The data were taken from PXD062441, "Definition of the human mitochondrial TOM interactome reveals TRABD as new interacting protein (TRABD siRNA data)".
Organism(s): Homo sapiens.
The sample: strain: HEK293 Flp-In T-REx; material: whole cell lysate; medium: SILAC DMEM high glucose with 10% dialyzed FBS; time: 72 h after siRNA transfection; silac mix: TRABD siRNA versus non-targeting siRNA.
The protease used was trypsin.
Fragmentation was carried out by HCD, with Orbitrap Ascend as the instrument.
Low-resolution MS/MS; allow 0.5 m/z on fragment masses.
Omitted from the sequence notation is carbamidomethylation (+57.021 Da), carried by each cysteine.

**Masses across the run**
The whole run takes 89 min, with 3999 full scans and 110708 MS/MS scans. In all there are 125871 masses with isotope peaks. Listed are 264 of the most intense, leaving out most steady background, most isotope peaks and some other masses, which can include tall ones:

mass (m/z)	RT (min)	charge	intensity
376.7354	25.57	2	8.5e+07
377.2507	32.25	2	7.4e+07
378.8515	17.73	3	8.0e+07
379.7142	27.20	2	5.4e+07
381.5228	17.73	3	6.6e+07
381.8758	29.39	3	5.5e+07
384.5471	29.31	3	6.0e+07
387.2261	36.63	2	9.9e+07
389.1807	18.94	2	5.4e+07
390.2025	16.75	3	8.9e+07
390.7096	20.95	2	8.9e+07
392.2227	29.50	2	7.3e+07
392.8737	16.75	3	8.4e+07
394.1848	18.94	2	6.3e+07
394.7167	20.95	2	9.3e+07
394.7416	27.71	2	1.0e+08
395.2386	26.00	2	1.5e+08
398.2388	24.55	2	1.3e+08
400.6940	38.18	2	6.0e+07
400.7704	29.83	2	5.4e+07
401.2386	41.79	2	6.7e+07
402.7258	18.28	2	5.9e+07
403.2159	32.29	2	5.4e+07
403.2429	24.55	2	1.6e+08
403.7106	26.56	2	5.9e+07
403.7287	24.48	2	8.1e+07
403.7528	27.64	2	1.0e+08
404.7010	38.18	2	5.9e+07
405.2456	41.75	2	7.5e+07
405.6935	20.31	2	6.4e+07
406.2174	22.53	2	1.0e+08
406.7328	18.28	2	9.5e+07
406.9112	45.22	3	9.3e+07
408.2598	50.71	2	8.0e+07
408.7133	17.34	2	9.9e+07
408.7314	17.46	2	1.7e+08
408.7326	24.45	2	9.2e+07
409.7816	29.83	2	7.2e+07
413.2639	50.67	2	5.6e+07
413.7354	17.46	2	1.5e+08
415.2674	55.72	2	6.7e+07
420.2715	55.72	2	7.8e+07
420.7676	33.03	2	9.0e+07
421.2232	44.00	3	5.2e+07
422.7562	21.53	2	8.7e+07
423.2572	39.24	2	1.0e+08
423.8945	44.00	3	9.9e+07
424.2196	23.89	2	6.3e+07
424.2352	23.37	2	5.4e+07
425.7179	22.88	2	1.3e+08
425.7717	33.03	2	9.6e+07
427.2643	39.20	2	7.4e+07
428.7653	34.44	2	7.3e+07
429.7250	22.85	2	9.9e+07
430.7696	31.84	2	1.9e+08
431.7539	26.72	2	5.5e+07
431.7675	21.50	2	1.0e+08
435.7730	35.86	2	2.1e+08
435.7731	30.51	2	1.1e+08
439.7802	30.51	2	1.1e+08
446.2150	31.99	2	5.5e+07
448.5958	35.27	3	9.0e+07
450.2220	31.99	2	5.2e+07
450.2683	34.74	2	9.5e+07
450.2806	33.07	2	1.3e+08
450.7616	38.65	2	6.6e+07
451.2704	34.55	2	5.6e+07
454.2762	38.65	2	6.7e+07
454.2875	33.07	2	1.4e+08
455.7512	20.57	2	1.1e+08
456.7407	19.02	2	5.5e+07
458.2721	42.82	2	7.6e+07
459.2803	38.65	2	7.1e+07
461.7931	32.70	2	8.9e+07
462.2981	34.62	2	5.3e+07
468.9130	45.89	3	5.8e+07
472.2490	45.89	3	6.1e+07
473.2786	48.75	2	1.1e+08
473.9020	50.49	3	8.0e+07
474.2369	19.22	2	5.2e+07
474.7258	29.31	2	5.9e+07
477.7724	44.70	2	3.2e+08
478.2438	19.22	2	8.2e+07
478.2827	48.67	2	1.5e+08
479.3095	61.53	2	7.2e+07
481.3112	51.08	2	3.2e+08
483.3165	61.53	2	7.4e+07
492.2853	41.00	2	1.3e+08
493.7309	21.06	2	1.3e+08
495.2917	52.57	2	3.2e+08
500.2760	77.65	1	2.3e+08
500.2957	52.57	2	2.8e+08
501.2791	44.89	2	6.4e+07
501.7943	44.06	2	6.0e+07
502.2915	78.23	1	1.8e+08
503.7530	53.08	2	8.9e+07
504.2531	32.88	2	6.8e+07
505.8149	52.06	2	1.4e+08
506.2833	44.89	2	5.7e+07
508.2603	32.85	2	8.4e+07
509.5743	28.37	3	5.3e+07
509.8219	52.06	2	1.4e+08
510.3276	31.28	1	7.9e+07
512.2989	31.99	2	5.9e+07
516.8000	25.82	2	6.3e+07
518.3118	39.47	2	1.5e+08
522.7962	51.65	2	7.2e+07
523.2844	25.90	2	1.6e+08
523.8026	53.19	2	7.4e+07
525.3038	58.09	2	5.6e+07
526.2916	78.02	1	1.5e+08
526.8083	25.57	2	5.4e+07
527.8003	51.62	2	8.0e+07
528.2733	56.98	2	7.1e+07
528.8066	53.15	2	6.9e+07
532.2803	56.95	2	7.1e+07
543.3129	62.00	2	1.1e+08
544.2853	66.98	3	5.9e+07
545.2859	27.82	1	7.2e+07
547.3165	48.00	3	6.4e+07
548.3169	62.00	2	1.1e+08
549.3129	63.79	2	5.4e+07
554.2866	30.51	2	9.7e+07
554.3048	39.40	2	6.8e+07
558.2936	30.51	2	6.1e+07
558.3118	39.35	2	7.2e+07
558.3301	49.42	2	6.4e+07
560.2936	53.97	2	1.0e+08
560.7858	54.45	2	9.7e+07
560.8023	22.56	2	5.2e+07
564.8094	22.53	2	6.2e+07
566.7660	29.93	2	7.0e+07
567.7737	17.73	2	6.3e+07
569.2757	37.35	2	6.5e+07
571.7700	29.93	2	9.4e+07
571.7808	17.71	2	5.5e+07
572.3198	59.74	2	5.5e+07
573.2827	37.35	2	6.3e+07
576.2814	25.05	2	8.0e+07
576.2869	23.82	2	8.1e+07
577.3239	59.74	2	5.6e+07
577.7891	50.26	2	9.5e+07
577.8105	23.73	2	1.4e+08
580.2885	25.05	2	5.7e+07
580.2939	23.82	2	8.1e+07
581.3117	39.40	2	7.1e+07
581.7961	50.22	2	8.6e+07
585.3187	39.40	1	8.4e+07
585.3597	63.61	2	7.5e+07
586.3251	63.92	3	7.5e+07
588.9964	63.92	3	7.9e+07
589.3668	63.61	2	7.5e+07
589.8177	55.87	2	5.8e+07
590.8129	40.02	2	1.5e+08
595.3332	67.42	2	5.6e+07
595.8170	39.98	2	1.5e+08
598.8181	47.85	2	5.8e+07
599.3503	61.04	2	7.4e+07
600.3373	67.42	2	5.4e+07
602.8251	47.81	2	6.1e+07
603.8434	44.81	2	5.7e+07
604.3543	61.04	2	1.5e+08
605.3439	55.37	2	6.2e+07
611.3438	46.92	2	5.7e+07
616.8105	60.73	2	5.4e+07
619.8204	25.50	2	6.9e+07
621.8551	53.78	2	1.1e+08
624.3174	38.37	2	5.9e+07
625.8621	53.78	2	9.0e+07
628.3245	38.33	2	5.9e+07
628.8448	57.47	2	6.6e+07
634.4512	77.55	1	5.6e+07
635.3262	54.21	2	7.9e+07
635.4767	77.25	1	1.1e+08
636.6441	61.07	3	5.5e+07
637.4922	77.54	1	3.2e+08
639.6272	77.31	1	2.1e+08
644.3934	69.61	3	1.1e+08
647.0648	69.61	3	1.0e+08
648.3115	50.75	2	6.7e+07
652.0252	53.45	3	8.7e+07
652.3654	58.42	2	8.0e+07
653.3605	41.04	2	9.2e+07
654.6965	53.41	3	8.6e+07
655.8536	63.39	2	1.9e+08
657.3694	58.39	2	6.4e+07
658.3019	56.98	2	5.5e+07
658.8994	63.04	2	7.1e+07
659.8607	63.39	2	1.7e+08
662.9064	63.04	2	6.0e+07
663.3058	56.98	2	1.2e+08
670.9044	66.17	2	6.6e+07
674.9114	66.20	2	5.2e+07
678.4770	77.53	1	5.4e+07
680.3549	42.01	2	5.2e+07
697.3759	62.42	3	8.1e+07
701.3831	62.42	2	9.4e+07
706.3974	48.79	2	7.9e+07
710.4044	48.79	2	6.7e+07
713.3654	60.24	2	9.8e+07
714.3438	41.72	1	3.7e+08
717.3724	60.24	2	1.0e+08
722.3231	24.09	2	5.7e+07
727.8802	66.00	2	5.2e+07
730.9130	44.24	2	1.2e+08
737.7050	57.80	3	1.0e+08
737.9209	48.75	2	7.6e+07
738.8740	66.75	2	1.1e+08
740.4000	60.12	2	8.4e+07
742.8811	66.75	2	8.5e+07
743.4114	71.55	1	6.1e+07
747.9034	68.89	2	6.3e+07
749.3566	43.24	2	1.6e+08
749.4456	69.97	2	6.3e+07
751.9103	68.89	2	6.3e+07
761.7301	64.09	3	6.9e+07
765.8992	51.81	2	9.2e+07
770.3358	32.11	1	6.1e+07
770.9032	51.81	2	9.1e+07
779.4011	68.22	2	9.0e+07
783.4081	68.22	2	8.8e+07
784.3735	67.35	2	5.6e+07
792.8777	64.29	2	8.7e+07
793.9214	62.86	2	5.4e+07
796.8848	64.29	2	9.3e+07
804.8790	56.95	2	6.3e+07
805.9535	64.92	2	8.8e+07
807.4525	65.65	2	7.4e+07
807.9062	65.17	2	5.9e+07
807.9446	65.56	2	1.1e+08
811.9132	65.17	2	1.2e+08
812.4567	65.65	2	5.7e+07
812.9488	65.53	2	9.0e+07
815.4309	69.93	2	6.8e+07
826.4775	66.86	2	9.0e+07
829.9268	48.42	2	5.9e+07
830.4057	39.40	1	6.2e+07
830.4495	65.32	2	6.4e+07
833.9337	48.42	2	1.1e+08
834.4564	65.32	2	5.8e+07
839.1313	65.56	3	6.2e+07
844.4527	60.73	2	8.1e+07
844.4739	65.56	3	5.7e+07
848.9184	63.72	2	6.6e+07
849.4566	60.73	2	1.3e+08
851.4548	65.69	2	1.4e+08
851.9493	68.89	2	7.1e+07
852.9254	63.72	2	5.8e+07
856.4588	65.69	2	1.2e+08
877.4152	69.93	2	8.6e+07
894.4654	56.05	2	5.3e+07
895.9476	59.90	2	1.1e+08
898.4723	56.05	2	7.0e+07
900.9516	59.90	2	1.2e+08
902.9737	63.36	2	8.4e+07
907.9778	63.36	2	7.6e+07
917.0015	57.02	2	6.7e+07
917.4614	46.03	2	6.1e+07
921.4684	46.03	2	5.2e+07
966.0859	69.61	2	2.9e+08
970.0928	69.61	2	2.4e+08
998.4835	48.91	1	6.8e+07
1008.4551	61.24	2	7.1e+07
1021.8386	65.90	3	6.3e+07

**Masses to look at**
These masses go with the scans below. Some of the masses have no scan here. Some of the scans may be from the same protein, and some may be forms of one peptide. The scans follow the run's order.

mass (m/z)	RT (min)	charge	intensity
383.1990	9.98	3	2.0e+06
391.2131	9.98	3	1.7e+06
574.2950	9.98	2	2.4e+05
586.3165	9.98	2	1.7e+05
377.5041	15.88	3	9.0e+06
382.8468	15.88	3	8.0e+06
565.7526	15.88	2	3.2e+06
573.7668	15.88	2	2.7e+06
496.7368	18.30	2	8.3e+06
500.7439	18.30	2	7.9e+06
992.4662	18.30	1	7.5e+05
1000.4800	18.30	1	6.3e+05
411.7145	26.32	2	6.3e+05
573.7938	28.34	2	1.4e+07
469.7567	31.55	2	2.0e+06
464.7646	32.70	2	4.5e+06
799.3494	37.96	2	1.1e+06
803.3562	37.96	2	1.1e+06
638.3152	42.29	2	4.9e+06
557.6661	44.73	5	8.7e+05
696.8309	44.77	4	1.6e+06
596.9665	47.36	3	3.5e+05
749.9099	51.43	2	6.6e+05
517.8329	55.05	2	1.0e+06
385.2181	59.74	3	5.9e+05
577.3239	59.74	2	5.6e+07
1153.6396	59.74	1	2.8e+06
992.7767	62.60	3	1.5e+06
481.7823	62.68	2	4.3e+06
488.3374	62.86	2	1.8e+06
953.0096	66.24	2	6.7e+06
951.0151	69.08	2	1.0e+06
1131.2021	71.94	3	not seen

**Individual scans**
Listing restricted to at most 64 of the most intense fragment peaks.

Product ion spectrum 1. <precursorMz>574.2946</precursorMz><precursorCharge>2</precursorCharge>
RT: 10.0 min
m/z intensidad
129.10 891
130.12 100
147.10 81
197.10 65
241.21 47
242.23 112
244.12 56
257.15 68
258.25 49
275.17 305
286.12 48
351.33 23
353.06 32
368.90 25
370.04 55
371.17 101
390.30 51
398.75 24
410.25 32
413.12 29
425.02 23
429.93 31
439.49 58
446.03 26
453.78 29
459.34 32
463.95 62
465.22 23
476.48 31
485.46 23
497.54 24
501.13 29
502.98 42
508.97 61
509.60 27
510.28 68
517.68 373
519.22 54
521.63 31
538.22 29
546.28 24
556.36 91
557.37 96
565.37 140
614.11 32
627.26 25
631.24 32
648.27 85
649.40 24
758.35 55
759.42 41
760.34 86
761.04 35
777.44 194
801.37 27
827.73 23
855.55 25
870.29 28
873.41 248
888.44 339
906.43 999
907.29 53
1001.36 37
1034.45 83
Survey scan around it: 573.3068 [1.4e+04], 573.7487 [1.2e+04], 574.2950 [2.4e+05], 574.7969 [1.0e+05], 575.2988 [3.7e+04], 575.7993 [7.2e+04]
Fragment ions: 147.10 y1 +K; 275.17 y2 +K; 390.30 y3 +D; 519.22 y4 +E; 648.27 y5 +E; 777.44 y6 +E; 906.43 y7 +E; 453.78 y7 2+; 1034.45 y8 +K; 517.68 y8 2+; 242.23 b2 +LK; 371.17 b3 +E; 758.35 b6 +EEE; 873.41 b7 +D; 129.10 y1-H2O; 257.15 y2-H2O; 631.24 y5-NH3; 760.34 y6-NH3; 565.37 p-H2O 2+; 649.40 y5 M+1; 907.29 y7 M+1
What it could be:
1) LKEEEEDKK: confident, 99%

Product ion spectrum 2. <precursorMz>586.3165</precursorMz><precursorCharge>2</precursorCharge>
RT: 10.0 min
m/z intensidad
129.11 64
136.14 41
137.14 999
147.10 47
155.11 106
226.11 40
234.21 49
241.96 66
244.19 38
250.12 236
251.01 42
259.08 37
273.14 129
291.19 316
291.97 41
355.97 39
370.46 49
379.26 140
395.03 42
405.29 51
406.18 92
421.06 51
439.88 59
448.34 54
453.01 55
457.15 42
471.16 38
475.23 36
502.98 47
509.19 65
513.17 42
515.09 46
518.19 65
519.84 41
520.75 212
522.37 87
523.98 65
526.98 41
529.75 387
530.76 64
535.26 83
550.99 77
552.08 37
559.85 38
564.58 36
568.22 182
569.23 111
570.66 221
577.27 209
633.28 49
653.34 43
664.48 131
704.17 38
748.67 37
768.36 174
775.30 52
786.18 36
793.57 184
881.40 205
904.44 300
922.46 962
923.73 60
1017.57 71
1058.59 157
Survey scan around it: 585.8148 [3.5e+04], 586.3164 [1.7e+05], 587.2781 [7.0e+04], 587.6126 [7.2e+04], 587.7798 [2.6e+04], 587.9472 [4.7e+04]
Fragment ions: 155.11 y1 +K[Label:13C(6)15N(2)]; 291.19 y2 +K[Label:13C(6)15N(2)]; 406.18 y3 +D; 535.26 y4 +E; 664.48 y5 +E; 793.57 y6 +E; 922.46 y7 +E; 1058.59 y8 +K[Label:13C(6)15N(2)]; 529.75 y8 2+; 250.12 b2 +LK[Label:13C(6)15N(2)]; 379.26 b3 +E; 881.40 b7; 1017.57 b8 +K[Label:13C(6)15N(2)]; 137.14 y1-H2O; 273.14 y2-H2O; 775.30 y6-H2O; 520.75 y8-H2O 2+; 577.27 p-H2O 2+
What it could be:
1) LK[Label:13C(6)15N(2)]EEEEDK[Label:13C(6)15N(2)]K[Label:13C(6)15N(2)]: confident, 99%

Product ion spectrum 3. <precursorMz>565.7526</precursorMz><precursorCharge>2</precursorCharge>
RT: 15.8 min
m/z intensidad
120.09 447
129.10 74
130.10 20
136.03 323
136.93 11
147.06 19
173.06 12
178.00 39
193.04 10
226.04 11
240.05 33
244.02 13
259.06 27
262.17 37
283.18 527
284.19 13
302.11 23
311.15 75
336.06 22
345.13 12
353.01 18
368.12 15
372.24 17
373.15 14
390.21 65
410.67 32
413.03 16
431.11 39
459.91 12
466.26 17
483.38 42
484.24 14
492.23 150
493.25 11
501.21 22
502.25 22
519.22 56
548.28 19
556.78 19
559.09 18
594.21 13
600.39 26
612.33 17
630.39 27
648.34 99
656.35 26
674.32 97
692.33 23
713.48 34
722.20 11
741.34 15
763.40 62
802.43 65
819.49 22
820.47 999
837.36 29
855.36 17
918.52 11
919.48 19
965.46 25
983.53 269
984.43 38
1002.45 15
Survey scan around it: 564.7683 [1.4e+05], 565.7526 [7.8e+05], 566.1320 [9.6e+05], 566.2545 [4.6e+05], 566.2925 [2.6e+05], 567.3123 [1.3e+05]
Fragment ions: 262.17 y2 +DK; 390.21 y3 +K; 519.22 y4 +E; 648.34 y5 +E; 763.40 y6 +D; 820.47 y7 +G; 410.67 y7 2+; 983.53 y8 +Y; 492.23 y8 2+; 311.15 b2 +FY; 741.34 b6; 984.43 b8 +KD; 129.10 y1-H2O; 501.21 y4-H2O; 502.25 y4-NH3; 630.39 y5-H2O; 802.43 y7-H2O; 965.46 y8-H2O; 283.18 a2; 136.03 imm Y
What it could be:
1) FYGDEEKDK: confident, 99%

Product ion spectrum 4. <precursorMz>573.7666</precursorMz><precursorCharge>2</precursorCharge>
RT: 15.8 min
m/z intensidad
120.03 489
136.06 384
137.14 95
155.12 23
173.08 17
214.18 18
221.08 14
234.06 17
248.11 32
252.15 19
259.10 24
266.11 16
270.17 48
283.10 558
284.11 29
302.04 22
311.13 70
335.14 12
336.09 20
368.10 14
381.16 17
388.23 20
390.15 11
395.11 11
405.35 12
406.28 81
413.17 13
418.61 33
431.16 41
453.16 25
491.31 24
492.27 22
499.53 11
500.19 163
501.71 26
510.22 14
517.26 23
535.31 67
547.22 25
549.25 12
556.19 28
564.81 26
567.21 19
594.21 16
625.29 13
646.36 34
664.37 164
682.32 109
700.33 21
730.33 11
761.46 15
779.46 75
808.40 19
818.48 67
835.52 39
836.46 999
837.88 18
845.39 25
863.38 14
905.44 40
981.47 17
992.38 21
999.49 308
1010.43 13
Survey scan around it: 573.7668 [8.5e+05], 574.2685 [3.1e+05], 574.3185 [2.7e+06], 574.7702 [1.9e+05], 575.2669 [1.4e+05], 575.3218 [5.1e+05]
Relative to scan 3, the neutral mass is about 16.03 Da heavier. Shared peaks include that scan's b2. Moved by the same mass: scan 3's y3 to 406.28, y4 to 535.31, y5 to 664.37, y6 to 779.46, y7 to 836.46.
Fragment ions: 155.12 y1 +K[Label:13C(6)15N(2)]; 270.17 y2 +D; 406.28 y3 +K[Label:13C(6)15N(2)]; 535.31 y4 +E; 664.37 y5 +E; 779.46 y6 +D; 836.46 y7 +G; 999.49 y8 +Y; 500.19 y8 2+; 311.13 b2 +FY; 992.38 b8; 388.23 y3-H2O; 517.26 y4-H2O; 646.36 y5-H2O; 818.48 y7-H2O; 283.10 a2; 564.81 p-H2O 2+; 136.06 imm Y
What it could be:
1) FYGDEEK[Label:13C(6)15N(2)]DK[Label:13C(6)15N(2)]: confident, 99%

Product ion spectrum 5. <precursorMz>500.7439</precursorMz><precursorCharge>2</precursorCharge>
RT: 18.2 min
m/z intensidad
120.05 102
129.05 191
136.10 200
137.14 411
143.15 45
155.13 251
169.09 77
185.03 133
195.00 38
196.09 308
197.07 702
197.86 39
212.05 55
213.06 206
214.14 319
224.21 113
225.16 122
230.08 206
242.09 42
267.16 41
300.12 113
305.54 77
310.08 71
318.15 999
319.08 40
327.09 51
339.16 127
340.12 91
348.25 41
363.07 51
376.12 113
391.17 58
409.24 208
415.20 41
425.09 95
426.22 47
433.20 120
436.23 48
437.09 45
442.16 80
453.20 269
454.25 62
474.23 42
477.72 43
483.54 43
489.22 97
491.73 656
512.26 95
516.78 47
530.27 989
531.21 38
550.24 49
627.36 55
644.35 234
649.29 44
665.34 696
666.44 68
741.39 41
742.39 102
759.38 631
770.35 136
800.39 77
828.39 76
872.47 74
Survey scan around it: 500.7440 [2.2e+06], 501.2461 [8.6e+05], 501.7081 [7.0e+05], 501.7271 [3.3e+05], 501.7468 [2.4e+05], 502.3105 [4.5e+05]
Fragment ions: 155.13 y1 +K[Label:13C(6)15N(2)]; 318.15 y2 +Y; 433.20 y3 +D; 530.27 y4 +P; 644.35 y5 +N; 759.38 y6 +D; 872.47 y7 +I; 242.09 b2 +QI; 137.14 y1-H2O; 300.12 y2-H2O; 415.20 y3-H2O; 512.26 y4-H2O; 627.36 y5-NH3; 741.39 y6-H2O; 742.39 y6-NH3; 224.21 b2-H2O; 225.16 b2-NH3; 339.16 b3-H2O; 453.20 b4-H2O; 550.24 b5-H2O; 665.34 b6-H2O; 828.39 b7-H2O; 214.14 a2; 491.73 p-H2O 2+; 136.10 imm Y; 531.21 y4 M+1; 666.44 b6-H2O M+1
What it could be:
1) QIDNPDYK[Label:13C(6)15N(2)]: confident, 99%

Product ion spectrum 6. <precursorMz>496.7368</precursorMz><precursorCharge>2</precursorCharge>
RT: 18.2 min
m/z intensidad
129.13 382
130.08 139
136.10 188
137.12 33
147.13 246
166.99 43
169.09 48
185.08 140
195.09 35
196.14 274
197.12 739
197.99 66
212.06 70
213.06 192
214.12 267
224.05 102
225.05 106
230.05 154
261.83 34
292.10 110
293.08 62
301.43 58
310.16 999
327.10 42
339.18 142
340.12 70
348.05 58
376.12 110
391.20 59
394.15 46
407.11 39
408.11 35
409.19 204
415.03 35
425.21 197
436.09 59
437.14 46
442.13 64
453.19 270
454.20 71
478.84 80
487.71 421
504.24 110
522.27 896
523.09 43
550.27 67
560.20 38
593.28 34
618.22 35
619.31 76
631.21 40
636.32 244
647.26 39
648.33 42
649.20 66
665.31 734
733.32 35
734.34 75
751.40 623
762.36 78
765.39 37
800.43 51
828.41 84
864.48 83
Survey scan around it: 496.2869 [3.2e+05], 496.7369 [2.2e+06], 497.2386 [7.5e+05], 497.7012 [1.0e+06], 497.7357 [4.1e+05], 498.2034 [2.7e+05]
Compared with scan 5, the neutral mass is about 8.01 Da lighter. Moved by the same mass: that scan's y1 to 147.13, y2 to 310.16, y3 to 425.21, y4 to 522.27, y5 to 636.32.
Fragment ions: 147.13 y1 +K; 310.16 y2 +Y; 425.21 y3 +D; 522.27 y4 +P; 636.32 y5 +N; 751.40 y6 +D; 376.12 y6 2+; 864.48 y7 +I; 129.13 y1-H2O; 292.10 y2-H2O; 407.11 y3-H2O; 504.24 y4-H2O; 618.22 y5-H2O; 619.31 y5-NH3; 733.32 y6-H2O; 734.34 y6-NH3; 224.05 b2-H2O; 225.05 b2-NH3; 339.18 b3-H2O; 453.19 b4-H2O; 550.27 b5-H2O; 665.31 b6-H2O; 828.41 b7-H2O; 214.12 a2; 487.71 p-H2O 2+; 136.10 imm Y; 523.09 y4 M+1
What it could be:
1) QIDNPDYK: confident, 99%

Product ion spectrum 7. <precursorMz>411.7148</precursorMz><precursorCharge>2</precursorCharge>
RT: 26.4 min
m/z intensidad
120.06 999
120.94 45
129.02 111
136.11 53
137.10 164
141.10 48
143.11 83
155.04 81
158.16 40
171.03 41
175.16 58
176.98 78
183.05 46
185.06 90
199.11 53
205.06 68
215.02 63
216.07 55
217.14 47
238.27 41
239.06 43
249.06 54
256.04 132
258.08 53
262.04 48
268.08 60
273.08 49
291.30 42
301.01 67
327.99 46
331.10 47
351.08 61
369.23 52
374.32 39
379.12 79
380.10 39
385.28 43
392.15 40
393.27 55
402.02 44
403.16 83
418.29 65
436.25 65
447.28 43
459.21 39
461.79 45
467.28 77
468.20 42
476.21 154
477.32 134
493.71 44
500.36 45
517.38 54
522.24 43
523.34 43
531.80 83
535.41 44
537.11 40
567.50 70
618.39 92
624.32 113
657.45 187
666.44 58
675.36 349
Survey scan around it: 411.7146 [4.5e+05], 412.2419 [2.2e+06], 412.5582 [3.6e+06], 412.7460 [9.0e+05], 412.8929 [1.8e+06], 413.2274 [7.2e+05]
Fragment ions: 155.04 y1 +K[Label:13C(6)15N(2)]; 256.04 y2 +T; 618.39 y5 +TNF; 675.36 y6 +G; 205.06 b2 +FG; 137.10 y1-H2O; 657.45 y6-H2O; 176.98 a2
What it could be:
1) FGTNFTK[Label:13C(6)15N(2)]: confident, 99%

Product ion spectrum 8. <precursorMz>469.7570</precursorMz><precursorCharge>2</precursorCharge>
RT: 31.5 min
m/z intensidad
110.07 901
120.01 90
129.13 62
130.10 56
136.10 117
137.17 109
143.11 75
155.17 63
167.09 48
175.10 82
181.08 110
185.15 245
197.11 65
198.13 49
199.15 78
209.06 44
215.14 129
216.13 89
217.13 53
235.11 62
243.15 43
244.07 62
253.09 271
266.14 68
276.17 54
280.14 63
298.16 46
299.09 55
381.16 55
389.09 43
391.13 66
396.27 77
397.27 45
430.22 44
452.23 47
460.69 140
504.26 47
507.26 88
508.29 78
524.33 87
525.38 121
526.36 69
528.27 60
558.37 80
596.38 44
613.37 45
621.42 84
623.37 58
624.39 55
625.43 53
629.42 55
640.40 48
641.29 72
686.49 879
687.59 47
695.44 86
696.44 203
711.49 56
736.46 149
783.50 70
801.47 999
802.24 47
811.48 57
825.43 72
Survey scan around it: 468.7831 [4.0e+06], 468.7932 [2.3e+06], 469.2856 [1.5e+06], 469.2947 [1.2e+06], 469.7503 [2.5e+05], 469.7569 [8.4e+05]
Fragment ions: 185.15 y1 +R[Label:13C(6)15N(4)]; 298.16 y2 +I; 558.37 y4 +FL; 629.42 y5 +A; 686.49 y6 +G; 801.47 y7 +D; 253.09 b2 +HD; 381.16 b4 +GA; 528.27 b5 +F; 641.29 b6 +L; 167.09 y1-H2O; 783.50 y7-H2O; 235.11 b2-H2O; 623.37 b6-H2O; 736.46 b7-H2O; 613.37 a6; 460.69 p-H2O 2+; 120.01 imm F; 687.59 y6 M+1
What it could be:
1) HDGAFLIR[Label:13C(6)15N(4)]: confident, 99%

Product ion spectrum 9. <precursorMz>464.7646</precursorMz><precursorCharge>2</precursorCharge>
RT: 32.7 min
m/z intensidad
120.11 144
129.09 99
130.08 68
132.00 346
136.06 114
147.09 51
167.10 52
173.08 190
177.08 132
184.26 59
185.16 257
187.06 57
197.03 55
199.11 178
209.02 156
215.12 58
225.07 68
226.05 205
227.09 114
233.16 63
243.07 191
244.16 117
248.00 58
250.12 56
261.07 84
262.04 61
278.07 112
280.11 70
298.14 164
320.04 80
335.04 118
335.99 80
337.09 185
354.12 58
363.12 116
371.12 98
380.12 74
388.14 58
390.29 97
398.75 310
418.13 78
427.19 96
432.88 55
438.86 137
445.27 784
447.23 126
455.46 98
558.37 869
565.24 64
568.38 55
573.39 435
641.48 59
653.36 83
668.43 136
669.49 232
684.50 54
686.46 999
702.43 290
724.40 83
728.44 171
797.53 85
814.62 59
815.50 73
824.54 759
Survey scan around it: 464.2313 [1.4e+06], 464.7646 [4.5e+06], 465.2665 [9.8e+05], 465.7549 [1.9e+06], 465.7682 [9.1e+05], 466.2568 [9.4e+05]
Fragment ions: 185.16 y1 +R[Label:13C(6)15N(4)]; 298.14 y2 +L; 445.27 y3 +F; 558.37 y4 +I; 686.46 y5 +Q; 814.62 y6 +Q; 243.07 b2 +NQ; 371.12 b3 +Q; 167.10 y1-H2O; 427.19 y3-H2O; 225.07 b2-H2O; 226.05 b2-NH3; 354.12 b3-NH3; 215.12 a2; 120.11 imm F
What it could be:
1) NQQIFLR[Label:13C(6)15N(4)]: confident, 99%

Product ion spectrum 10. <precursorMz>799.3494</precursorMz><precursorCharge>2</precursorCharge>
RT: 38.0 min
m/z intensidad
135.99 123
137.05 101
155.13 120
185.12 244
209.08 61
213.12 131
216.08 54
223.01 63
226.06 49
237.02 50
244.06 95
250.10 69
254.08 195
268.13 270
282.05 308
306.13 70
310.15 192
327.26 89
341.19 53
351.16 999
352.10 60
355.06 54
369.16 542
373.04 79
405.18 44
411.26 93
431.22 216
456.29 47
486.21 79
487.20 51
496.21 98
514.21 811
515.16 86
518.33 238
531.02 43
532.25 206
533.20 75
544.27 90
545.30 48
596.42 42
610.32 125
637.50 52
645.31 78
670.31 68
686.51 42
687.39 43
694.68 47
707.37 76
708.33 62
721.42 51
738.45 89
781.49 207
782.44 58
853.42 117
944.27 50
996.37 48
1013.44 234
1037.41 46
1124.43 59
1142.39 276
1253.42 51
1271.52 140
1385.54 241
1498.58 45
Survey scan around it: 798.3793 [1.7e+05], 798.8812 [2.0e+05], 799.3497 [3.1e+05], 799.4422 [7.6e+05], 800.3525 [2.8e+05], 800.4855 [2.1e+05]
Fragment ions: 496.21 y3 +WYK; 610.32 y4 +N; 738.45 y5 +Q; 853.42 y6 +D; 1013.44 y7 +C; 1142.39 y8 +E; 1271.52 y9 +E; 1385.54 y10 +N; 1498.58 y11 +L; 213.12 b2 +VL; 327.26 b3 +N; 456.29 b4 +E; 721.42 y5-NH3; 996.37 y7-NH3; 1124.43 y8-H2O; 1253.42 y9-H2O; 185.12 a2; 310.15 y2 or b3-NH3; 135.99 imm Y
What it could be:
1) VLNEECDQNWYK: confident, 99%

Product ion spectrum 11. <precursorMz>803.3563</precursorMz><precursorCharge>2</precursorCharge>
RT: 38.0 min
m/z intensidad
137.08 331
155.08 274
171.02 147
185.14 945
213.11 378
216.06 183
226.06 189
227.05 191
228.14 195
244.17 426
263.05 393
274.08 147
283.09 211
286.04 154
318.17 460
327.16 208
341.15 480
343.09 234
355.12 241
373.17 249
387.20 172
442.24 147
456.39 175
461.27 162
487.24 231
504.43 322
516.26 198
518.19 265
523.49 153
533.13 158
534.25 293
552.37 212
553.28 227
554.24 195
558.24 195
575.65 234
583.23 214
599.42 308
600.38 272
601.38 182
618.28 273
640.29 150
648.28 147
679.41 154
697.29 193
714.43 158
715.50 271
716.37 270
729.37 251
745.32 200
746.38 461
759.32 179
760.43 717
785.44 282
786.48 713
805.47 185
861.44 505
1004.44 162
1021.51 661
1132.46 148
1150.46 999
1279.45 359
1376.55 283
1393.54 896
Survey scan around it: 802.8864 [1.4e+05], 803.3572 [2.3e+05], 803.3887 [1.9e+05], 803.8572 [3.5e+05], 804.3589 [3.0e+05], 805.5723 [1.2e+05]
Compared with scan 10, the neutral mass is about 8.01 Da heavier. Recurring here: that scan's b2 and b3. Shifted by that mass: scan 10's y3 to 504.43, y4 to 618.28, y5 to 746.38, y6 to 861.44, y7 to 1021.51.
Fragment ions: 155.08 y1 +K[Label:13C(6)15N(2)]; 318.17 y2 +Y; 504.43 y3 +W; 618.28 y4 +N; 746.38 y5 +Q; 861.44 y6 +D; 1021.51 y7 +C; 1150.46 y8 +E; 575.65 y8 2+; 1279.45 y9 +E; 640.29 y9 2+; 1393.54 y10 +N; 697.29 y10 2+; 213.11 b2 +VL; 327.16 b3 +N; 745.32 b6 +EEC; 137.08 y1-H2O; 487.24 y3-NH3; 729.37 y5-NH3; 1132.46 y8-H2O; 1376.55 y10-NH3; 185.14 a2
What it could be:
1) VLNEECDQNWYK[Label:13C(6)15N(2)]: confident, 99%

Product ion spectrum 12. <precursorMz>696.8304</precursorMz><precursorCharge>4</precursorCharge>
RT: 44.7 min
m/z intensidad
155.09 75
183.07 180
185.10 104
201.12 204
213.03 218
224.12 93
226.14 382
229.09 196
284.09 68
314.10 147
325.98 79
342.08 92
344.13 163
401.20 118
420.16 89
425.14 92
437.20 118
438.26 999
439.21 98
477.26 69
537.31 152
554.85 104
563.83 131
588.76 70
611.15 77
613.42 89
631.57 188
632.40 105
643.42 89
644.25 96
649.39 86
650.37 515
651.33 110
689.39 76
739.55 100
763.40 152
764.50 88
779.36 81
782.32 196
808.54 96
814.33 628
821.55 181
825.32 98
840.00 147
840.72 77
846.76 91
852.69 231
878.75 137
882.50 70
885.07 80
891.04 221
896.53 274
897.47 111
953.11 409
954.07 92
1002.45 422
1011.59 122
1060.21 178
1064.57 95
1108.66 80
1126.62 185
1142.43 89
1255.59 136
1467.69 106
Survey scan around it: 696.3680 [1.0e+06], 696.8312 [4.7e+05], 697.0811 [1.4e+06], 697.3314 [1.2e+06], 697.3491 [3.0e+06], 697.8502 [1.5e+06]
Fragment ions: 155.09 y1 +K[Label:13C(6)15N(2)]; 226.14 y2 +A; 438.26 y4 +PD; 650.37 y6 +PD; 763.40 y7 +I; 1126.62 y10 +PEH; 563.83 y10 2+; 689.39 y12 2+ +DK[Label:13C(6)15N(2)]; 840.00 y14 2+ +DW; 953.11 y16 2+ +PE; 1064.57 y18 2+ +SK[Label:13C(6)15N(2)]; 814.33 y21 3+ +PTD; 229.09 b2 +ID; 344.13 b3 +D; 611.15 b11 2+; 878.75 b15 2+; 420.16 y4-H2O; 882.50 y8-H2O; 1002.45 b17-H2O 2+; 201.12 a2; 782.32 y13 2+ or y20 3+; 1011.59 b17 2+ or y9-H2O; 439.21 y4 M+1; 651.33 y6 M+1; 764.50 y7 M+1
What it could be:
1) IDDPTDSK[Label:13C(6)15N(2)]PEDWDK[Label:13C(6)15N(2)]PEHIPDPDAK[Label:13C(6)15N(2)]: confident, 99%

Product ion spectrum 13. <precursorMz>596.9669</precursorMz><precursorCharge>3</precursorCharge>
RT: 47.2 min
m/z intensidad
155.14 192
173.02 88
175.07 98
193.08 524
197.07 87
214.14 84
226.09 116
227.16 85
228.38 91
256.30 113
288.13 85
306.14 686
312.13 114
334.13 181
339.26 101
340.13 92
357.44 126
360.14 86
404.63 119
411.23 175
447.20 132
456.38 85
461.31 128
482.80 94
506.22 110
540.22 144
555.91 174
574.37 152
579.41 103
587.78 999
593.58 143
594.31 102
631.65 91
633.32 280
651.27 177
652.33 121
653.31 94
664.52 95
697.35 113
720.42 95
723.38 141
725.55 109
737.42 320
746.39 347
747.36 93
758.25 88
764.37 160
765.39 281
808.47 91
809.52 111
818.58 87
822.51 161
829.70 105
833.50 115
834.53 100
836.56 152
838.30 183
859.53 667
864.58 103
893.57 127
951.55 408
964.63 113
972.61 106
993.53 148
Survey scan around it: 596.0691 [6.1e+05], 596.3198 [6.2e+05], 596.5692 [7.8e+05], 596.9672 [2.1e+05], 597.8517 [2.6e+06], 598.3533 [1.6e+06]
Fragment ions: 155.14 y1 +K[Label:13C(6)15N(2)]; 594.31 y4 +YYI; 723.38 y5 +E; 822.51 y6 +V; 893.57 y7 +A; 447.20 y7 2+; 964.63 y8 +A; 482.80 y8 2+; 697.35 b5
What it could be:
1) LCR[Label:13C(6)15N(4)]PCQAAVEYYIK[Label:13C(6)15N(2)]: confident, 99%

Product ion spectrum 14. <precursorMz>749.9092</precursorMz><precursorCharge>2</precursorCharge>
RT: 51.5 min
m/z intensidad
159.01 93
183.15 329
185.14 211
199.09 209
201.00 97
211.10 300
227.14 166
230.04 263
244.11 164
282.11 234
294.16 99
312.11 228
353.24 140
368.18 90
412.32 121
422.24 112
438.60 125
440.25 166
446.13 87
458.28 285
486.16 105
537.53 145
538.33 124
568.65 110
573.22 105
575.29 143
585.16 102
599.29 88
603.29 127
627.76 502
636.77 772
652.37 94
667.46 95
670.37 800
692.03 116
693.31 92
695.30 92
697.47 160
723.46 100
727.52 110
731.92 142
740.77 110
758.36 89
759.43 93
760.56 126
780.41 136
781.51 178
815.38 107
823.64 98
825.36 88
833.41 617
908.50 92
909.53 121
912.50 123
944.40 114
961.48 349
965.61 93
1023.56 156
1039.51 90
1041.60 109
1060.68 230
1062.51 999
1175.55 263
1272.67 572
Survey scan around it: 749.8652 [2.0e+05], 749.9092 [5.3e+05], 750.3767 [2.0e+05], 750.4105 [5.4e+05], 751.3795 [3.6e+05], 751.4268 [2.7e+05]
Fragment ions: 185.14 y1 +R[Label:13C(6)15N(4)]; 458.28 y4 +SSV; 573.22 y5 +D; 670.37 y6 +P; 833.41 y7 +Y; 961.48 y8 +Q; 1062.51 y9 +T; 1175.55 y10 +L; 1272.67 y11 +P; 636.77 y11 2+; 227.14 b2 +LL; 538.33 b5 +PLT; 1041.60 b9; 353.24 y3-H2O; 440.25 y4-H2O; 652.37 y6-H2O; 815.38 y7-H2O; 944.40 y8-NH3; 908.50 b8-H2O; 909.53 b8-NH3; 1023.56 b9-H2O; 740.77 p-H2O 2+
What it could be:
1) LLPLTQYPDSSVR[Label:13C(6)15N(4)]: confident, 99%

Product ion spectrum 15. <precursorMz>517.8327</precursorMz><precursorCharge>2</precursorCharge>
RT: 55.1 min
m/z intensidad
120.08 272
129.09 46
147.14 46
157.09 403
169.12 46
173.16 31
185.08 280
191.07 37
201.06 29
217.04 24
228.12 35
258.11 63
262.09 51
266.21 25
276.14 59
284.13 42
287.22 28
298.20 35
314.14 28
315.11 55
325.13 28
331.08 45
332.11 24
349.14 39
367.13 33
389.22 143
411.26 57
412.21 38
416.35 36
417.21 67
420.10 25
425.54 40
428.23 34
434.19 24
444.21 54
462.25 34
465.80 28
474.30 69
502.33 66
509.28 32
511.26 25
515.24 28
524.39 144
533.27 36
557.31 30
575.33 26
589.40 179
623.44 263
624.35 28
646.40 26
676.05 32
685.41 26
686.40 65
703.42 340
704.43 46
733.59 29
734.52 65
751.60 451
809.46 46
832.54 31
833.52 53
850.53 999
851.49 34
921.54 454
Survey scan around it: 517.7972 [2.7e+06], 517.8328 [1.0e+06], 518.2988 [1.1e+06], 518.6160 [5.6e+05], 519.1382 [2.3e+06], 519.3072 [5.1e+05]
Fragment ions: 298.20 y2 +LR[Label:13C(6)15N(4)]; 411.26 y3 +L; 524.39 y4 +I; 623.44 y5 +V; 751.60 y6 +Q; 850.53 y7 +V; 284.13 b3 +SPV; 412.21 b4 +Q; 511.26 b5 +V; 734.52 y6-NH3; 266.21 b3-H2O; 157.09 a2; 185.08 y1 or b2; 851.49 y7 M+1
What it could be:
1) SPVQVILLR[Label:13C(6)15N(4)]: confident, 99%

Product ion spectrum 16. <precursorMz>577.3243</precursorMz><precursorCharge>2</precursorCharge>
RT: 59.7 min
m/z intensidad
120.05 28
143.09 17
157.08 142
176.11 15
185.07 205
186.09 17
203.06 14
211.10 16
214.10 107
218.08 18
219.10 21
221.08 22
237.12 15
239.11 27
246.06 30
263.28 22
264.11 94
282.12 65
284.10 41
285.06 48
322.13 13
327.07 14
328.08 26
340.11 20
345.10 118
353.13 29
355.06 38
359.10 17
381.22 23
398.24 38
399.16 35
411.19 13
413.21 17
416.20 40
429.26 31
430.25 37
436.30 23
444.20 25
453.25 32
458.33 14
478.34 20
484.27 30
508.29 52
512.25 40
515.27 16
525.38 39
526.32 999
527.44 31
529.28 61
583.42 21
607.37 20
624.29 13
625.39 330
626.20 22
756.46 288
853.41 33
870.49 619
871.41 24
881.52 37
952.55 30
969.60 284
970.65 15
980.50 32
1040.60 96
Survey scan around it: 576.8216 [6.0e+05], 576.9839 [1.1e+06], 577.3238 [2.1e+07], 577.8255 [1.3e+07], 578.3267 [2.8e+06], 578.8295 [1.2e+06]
Fragment ions: 430.25 y3 +RVR; 529.28 y4 +V; 756.46 y6 +QV; 853.41 y7 +P; 398.24 b4; 526.32 b5 +Q; 625.39 b6 +V; 157.08 y1-H2O; 512.25 y4-NH3; 284.10 b3-NH3; 381.22 b4-NH3; 508.29 b5-H2O; 527.44 b5 M+1; 626.20 b6 M+1
What it could be:
1) DGQPQVVRVR: probable, 90%

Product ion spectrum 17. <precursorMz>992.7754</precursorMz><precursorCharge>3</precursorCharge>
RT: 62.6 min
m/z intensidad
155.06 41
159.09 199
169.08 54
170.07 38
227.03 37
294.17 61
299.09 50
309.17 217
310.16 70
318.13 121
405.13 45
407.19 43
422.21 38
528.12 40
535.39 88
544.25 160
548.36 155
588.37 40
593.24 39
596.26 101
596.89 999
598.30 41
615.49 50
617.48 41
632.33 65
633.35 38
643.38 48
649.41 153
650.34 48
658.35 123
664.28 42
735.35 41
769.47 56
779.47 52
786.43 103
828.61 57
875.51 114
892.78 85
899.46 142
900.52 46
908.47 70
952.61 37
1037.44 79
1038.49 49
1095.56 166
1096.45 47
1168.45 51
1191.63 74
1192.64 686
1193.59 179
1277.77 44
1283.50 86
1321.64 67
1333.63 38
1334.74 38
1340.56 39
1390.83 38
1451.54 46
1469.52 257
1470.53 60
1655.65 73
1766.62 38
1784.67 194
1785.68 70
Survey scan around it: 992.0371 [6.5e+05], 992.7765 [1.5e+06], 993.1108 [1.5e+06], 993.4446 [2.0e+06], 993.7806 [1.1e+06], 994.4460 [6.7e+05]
Fragment ions: 155.06 y1 +K[Label:13C(6)15N(2)]; 318.13 y2 +Y; 544.25 y4 +PE; 658.35 y5 +N; 786.43 y6 +Q; 899.46 y7 +I; 1095.56 y9 +PV; 548.36 y9 2+; 1192.64 y10 +P; 596.89 y10 2+; 1321.64 y11 +E; 664.28 b5; 779.47 b6 +D; 908.47 b7 +E; 1037.44 b8 +E; 1168.45 b9 +M; 1283.50 b10 +D; 1340.56 b11 +G; 1469.52 b12 +E; 735.35 b12 2+; 1655.65 b13 +W; 828.61 b13 2+; 1784.67 b14 +E; 892.78 b14 2+; 1451.54 b12-H2O; 1766.62 b14-H2O; 159.09 imm W; 900.52 y7 M+1; 1038.49 b8 M+1; 1096.45 y9 M+1; 1193.59 y10 M+1; 1470.53 b12 M+1; 1785.68 b14 M+1
What it could be:
1) K[Label:13C(6)15N(2)]PEDWDEEMDGEWEPPVIQNPEYK[Label:13C(6)15N(2)]: confident, 99%

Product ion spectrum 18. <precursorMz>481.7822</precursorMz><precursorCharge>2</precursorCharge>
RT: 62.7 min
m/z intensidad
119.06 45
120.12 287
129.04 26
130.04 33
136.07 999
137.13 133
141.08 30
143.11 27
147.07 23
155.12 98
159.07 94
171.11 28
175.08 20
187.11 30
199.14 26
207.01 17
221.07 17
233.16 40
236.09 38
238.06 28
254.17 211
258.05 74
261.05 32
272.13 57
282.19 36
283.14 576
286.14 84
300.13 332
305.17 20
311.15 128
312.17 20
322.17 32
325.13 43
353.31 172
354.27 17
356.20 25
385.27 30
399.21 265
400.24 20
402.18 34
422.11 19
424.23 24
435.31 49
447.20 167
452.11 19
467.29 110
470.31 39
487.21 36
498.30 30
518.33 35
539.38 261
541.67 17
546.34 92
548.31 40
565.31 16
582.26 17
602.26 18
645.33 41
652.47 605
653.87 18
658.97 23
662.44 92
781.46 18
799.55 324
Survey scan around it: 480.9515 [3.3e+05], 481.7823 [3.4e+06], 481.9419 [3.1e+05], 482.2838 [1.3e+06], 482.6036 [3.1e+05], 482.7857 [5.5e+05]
Fragment ions: 155.12 y1 +K[Label:13C(6)15N(2)]; 254.17 y2 +V; 353.31 y3 +V; 539.38 y4 +W; 652.47 y5 +L; 799.55 y6 +F; 311.15 b2 +YF; 424.23 b3 +L; 283.14 a2; 120.12 imm F; 159.07 imm W; 354.27 y3 M+1
What it could be:
1) YFLWVVK[Label:13C(6)15N(2)]: confident, 99%

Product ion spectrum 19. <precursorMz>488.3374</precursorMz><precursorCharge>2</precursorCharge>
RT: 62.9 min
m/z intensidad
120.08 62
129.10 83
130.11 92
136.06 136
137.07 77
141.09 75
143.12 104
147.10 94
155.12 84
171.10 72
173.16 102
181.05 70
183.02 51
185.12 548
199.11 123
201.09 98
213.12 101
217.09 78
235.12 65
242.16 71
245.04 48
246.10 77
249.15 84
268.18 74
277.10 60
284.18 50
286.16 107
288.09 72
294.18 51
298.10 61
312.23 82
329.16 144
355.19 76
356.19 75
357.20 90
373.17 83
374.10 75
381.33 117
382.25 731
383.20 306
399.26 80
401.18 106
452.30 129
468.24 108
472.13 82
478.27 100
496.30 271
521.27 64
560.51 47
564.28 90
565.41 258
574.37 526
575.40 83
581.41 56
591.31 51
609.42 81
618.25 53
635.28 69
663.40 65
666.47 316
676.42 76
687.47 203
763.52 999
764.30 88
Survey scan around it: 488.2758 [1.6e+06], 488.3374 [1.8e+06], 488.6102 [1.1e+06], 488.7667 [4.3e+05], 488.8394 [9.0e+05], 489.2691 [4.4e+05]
Fragment ions: 155.12 y1 +K[Label:13C(6)15N(2)]; 268.18 y2 +L; 381.33 y3 +L; 452.30 y4 +A; 565.41 y5 +L; 666.47 y6 +T; 763.52 y7 +P; 382.25 y7 2+; 213.12 b2 +VI; 185.12 a2; 496.30 a5
What it could be:
1) VIPTLALLK[Label:13C(6)15N(2)]: confident, 99%

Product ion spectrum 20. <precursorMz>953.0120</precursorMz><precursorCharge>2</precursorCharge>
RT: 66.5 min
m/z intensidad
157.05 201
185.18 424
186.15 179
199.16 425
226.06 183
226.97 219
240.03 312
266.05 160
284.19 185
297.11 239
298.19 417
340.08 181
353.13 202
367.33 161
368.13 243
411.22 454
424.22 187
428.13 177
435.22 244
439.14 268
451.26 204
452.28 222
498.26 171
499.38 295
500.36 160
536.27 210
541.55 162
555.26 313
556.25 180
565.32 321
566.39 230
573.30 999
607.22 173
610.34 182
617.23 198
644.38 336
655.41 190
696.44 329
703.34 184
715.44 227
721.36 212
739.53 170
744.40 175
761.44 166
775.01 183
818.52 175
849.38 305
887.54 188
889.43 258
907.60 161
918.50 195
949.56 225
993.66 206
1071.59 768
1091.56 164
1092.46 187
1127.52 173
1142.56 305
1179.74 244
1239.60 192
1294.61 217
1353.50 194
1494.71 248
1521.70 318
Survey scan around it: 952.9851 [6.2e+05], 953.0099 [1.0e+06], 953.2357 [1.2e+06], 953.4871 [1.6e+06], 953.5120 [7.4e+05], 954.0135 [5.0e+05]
Fragment ions: 428.13 y3 +WSK[Label:13C(6)15N(2)]; 499.38 y4 +A; 993.66 y8; 1092.46 y9 +V; 1179.74 y10 +S; 1294.61 y11 +D; 1494.71 y13 +SI; 226.97 b2 +LI; 298.19 b3 +A; 411.22 b4 +L; 498.26 b5 +S; 199.16 a2
What it could be:
1) LIALSIDSVEDHLAWSK[Label:13C(6)15N(2)]: confident, 99%

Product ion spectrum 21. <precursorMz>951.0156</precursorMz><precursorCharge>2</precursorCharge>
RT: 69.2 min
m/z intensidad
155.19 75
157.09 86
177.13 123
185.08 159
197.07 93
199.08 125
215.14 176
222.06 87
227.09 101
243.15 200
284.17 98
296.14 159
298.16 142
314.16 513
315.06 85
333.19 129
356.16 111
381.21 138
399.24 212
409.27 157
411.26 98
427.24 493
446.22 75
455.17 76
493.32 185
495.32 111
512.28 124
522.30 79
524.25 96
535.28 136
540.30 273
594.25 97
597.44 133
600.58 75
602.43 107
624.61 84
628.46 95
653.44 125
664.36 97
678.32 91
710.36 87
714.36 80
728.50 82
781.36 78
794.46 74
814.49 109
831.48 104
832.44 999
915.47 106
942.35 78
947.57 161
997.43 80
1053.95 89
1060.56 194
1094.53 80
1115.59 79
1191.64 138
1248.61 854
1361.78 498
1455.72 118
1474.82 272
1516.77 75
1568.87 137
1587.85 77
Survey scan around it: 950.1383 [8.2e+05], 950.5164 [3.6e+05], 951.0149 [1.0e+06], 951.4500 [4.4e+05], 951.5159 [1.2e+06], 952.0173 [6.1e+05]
Fragment ions: 155.19 y1 +K[Label:13C(6)15N(2)]; 284.17 y2 +E; 399.24 y3 +D; 535.28 y4 +K[Label:13C(6)15N(2)]; 664.36 y5 +E; 832.44 y7 +PA; 947.57 y8 +D; 1060.56 y9 +L; 1191.64 y10 +M; 1248.61 y11 +G; 1361.78 y12 +L; 1474.82 y13 +L; 1587.85 y14 +I; 794.46 y14 2+; 243.15 b2 +EL; 314.16 b3 +A; 427.24 b4 +I; 540.30 b5 +L; 653.44 b6 +L; 710.36 b7 +G; 381.21 y3-H2O; 814.49 y7-H2O; 296.14 b3-H2O; 409.27 b4-H2O; 522.30 b5-H2O; 215.14 a2; 512.28 a5
What it could be:
1) ELAILLGMLDPAEK[Label:13C(6)15N(2)]DEK[Label:13C(6)15N(2)]: confident, 99%

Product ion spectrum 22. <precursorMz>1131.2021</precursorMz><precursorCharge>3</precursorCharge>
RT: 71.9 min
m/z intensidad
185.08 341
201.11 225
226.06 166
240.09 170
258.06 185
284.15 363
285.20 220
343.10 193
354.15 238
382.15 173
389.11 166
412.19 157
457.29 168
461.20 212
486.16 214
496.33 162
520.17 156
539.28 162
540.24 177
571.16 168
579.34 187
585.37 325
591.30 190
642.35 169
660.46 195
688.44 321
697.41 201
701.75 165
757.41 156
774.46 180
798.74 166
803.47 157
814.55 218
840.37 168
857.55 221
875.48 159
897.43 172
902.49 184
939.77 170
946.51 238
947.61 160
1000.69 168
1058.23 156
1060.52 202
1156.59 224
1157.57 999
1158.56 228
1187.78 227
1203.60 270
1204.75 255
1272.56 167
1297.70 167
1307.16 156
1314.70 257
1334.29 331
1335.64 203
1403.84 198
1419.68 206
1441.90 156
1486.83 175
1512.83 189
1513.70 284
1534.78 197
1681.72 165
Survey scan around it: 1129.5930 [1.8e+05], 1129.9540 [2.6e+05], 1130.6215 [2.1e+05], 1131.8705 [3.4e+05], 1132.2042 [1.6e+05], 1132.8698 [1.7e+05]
Fragment ions: 185.08 y1 +R[Label:13C(6)15N(4)]; 389.11 y3 +GF; 688.44 y6 +GEL; 803.47 y7 +D; 1060.52 y9 +QE; 1157.57 y10 +P; 579.34 y10 2+; 1272.56 y11 +D; 1419.68 y12 +F; 1534.78 y13 +D; 1681.72 y14 +F; 486.16 b4; 585.37 b5 +V; 201.11 a2; 1158.56 y10 M+1
What it could be:
1) DIEQVPQQPTYVQALFDFDPQEDGELGFR[Label:13C(6)15N(4)]: probable, 90%

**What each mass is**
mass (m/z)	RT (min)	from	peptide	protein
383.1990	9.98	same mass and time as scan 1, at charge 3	LKEEEEDKK	CALR
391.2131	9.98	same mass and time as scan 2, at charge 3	LK[Label:13C(6)15N(2)]EEEEDK[Label:13C(6)15N(2)]K[Label:13C(6)15N(2)]	CALR
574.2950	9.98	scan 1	LKEEEEDKK	CALR
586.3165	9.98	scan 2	LK[Label:13C(6)15N(2)]EEEEDK[Label:13C(6)15N(2)]K[Label:13C(6)15N(2)]	CALR
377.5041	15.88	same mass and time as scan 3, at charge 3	FYGDEEKDK	CALR
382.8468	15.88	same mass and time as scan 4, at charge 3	FYGDEEK[Label:13C(6)15N(2)]DK[Label:13C(6)15N(2)]	CALR
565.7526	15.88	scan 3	FYGDEEKDK	CALR
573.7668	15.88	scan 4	FYGDEEK[Label:13C(6)15N(2)]DK[Label:13C(6)15N(2)]	CALR
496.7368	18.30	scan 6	QIDNPDYK	CALR
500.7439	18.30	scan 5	QIDNPDYK[Label:13C(6)15N(2)]	CALR
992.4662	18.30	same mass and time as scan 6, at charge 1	QIDNPDYK	CALR
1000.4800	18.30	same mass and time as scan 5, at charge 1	QIDNPDYK[Label:13C(6)15N(2)]	CALR
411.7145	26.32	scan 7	FGTNFTK[Label:13C(6)15N(2)]	TXNDC9
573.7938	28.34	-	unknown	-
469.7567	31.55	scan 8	HDGAFLIR[Label:13C(6)15N(4)]	GRB2
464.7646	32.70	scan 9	NQQIFLR[Label:13C(6)15N(4)]	GRB2
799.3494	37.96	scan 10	VLNEECDQNWYK	GRB2
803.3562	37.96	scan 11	VLNEECDQNWYK[Label:13C(6)15N(2)]	GRB2
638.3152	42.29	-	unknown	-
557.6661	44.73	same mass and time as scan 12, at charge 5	IDDPTDSK[Label:13C(6)15N(2)]PEDWDK[Label:13C(6)15N(2)]PEHIPDPDAK[Label:13C(6)15N(2)]	CALR
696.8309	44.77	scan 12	IDDPTDSK[Label:13C(6)15N(2)]PEDWDK[Label:13C(6)15N(2)]PEHIPDPDAK[Label:13C(6)15N(2)]	CALR
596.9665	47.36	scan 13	LCR[Label:13C(6)15N(4)]PCQAAVEYYIK[Label:13C(6)15N(2)]	TMEM201
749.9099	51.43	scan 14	LLPLTQYPDSSVR[Label:13C(6)15N(4)]	HGH1
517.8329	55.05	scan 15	SPVQVILLR[Label:13C(6)15N(4)]	TMEM201
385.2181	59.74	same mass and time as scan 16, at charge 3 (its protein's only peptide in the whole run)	DGQPQVVRVR	TNXB (rests on one peptide)
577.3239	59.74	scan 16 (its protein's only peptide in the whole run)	DGQPQVVRVR	TNXB (rests on one peptide)
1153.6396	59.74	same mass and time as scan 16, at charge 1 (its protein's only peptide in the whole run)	DGQPQVVRVR	TNXB (rests on one peptide)
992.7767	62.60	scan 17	K[Label:13C(6)15N(2)]PEDWDEEMDGEWEPPVIQNPEYK[Label:13C(6)15N(2)]	CALR
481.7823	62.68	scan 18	YFLWVVK[Label:13C(6)15N(2)]	GRB2
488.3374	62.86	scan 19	VIPTLALLK[Label:13C(6)15N(2)]	TXNDC9
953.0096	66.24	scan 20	LIALSIDSVEDHLAWSK[Label:13C(6)15N(2)]	PRDX6
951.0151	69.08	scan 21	ELAILLGMLDPAEK[Label:13C(6)15N(2)]DEK[Label:13C(6)15N(2)]	PRDX6
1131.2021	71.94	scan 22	DIEQVPQQPTYVQALFDFDPQEDGELGFR[Label:13C(6)15N(4)]	GRB2

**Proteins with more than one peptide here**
- Scans 1, 2, 3, 4, 5, 6, 12 and 17: 5 peptides of Calreticulin (CALR, P27797). These scans cover residues 56-64, 225-272, 279-286 and 367-375 of its 417 residues.
- Scans 7 and 19: 2 peptides of Thioredoxin domain-containing protein 9 (TXNDC9, O14530). These scans cover residues 142-150 and 202-208 of its 226 residues.
- Scans 8, 9, 10, 11, 18 and 22: 5 peptides of Growth factor receptor-bound protein 2 (GRB2, P62993). These scans cover residues 27-38, 79-86, 118-124 and 143-178 of its 217 residues.
- Scans 13 and 15: 2 peptides of Transmembrane protein 201 (TMEM201, Q5SNT2). These scans cover residues 163-176 and 210-218 of its 666 residues.
- Scans 20 and 21: 2 peptides of Peroxiredoxin-6 (PRDX6, P30041). These scans cover residues 68-84 and 109-125 of its 224 residues.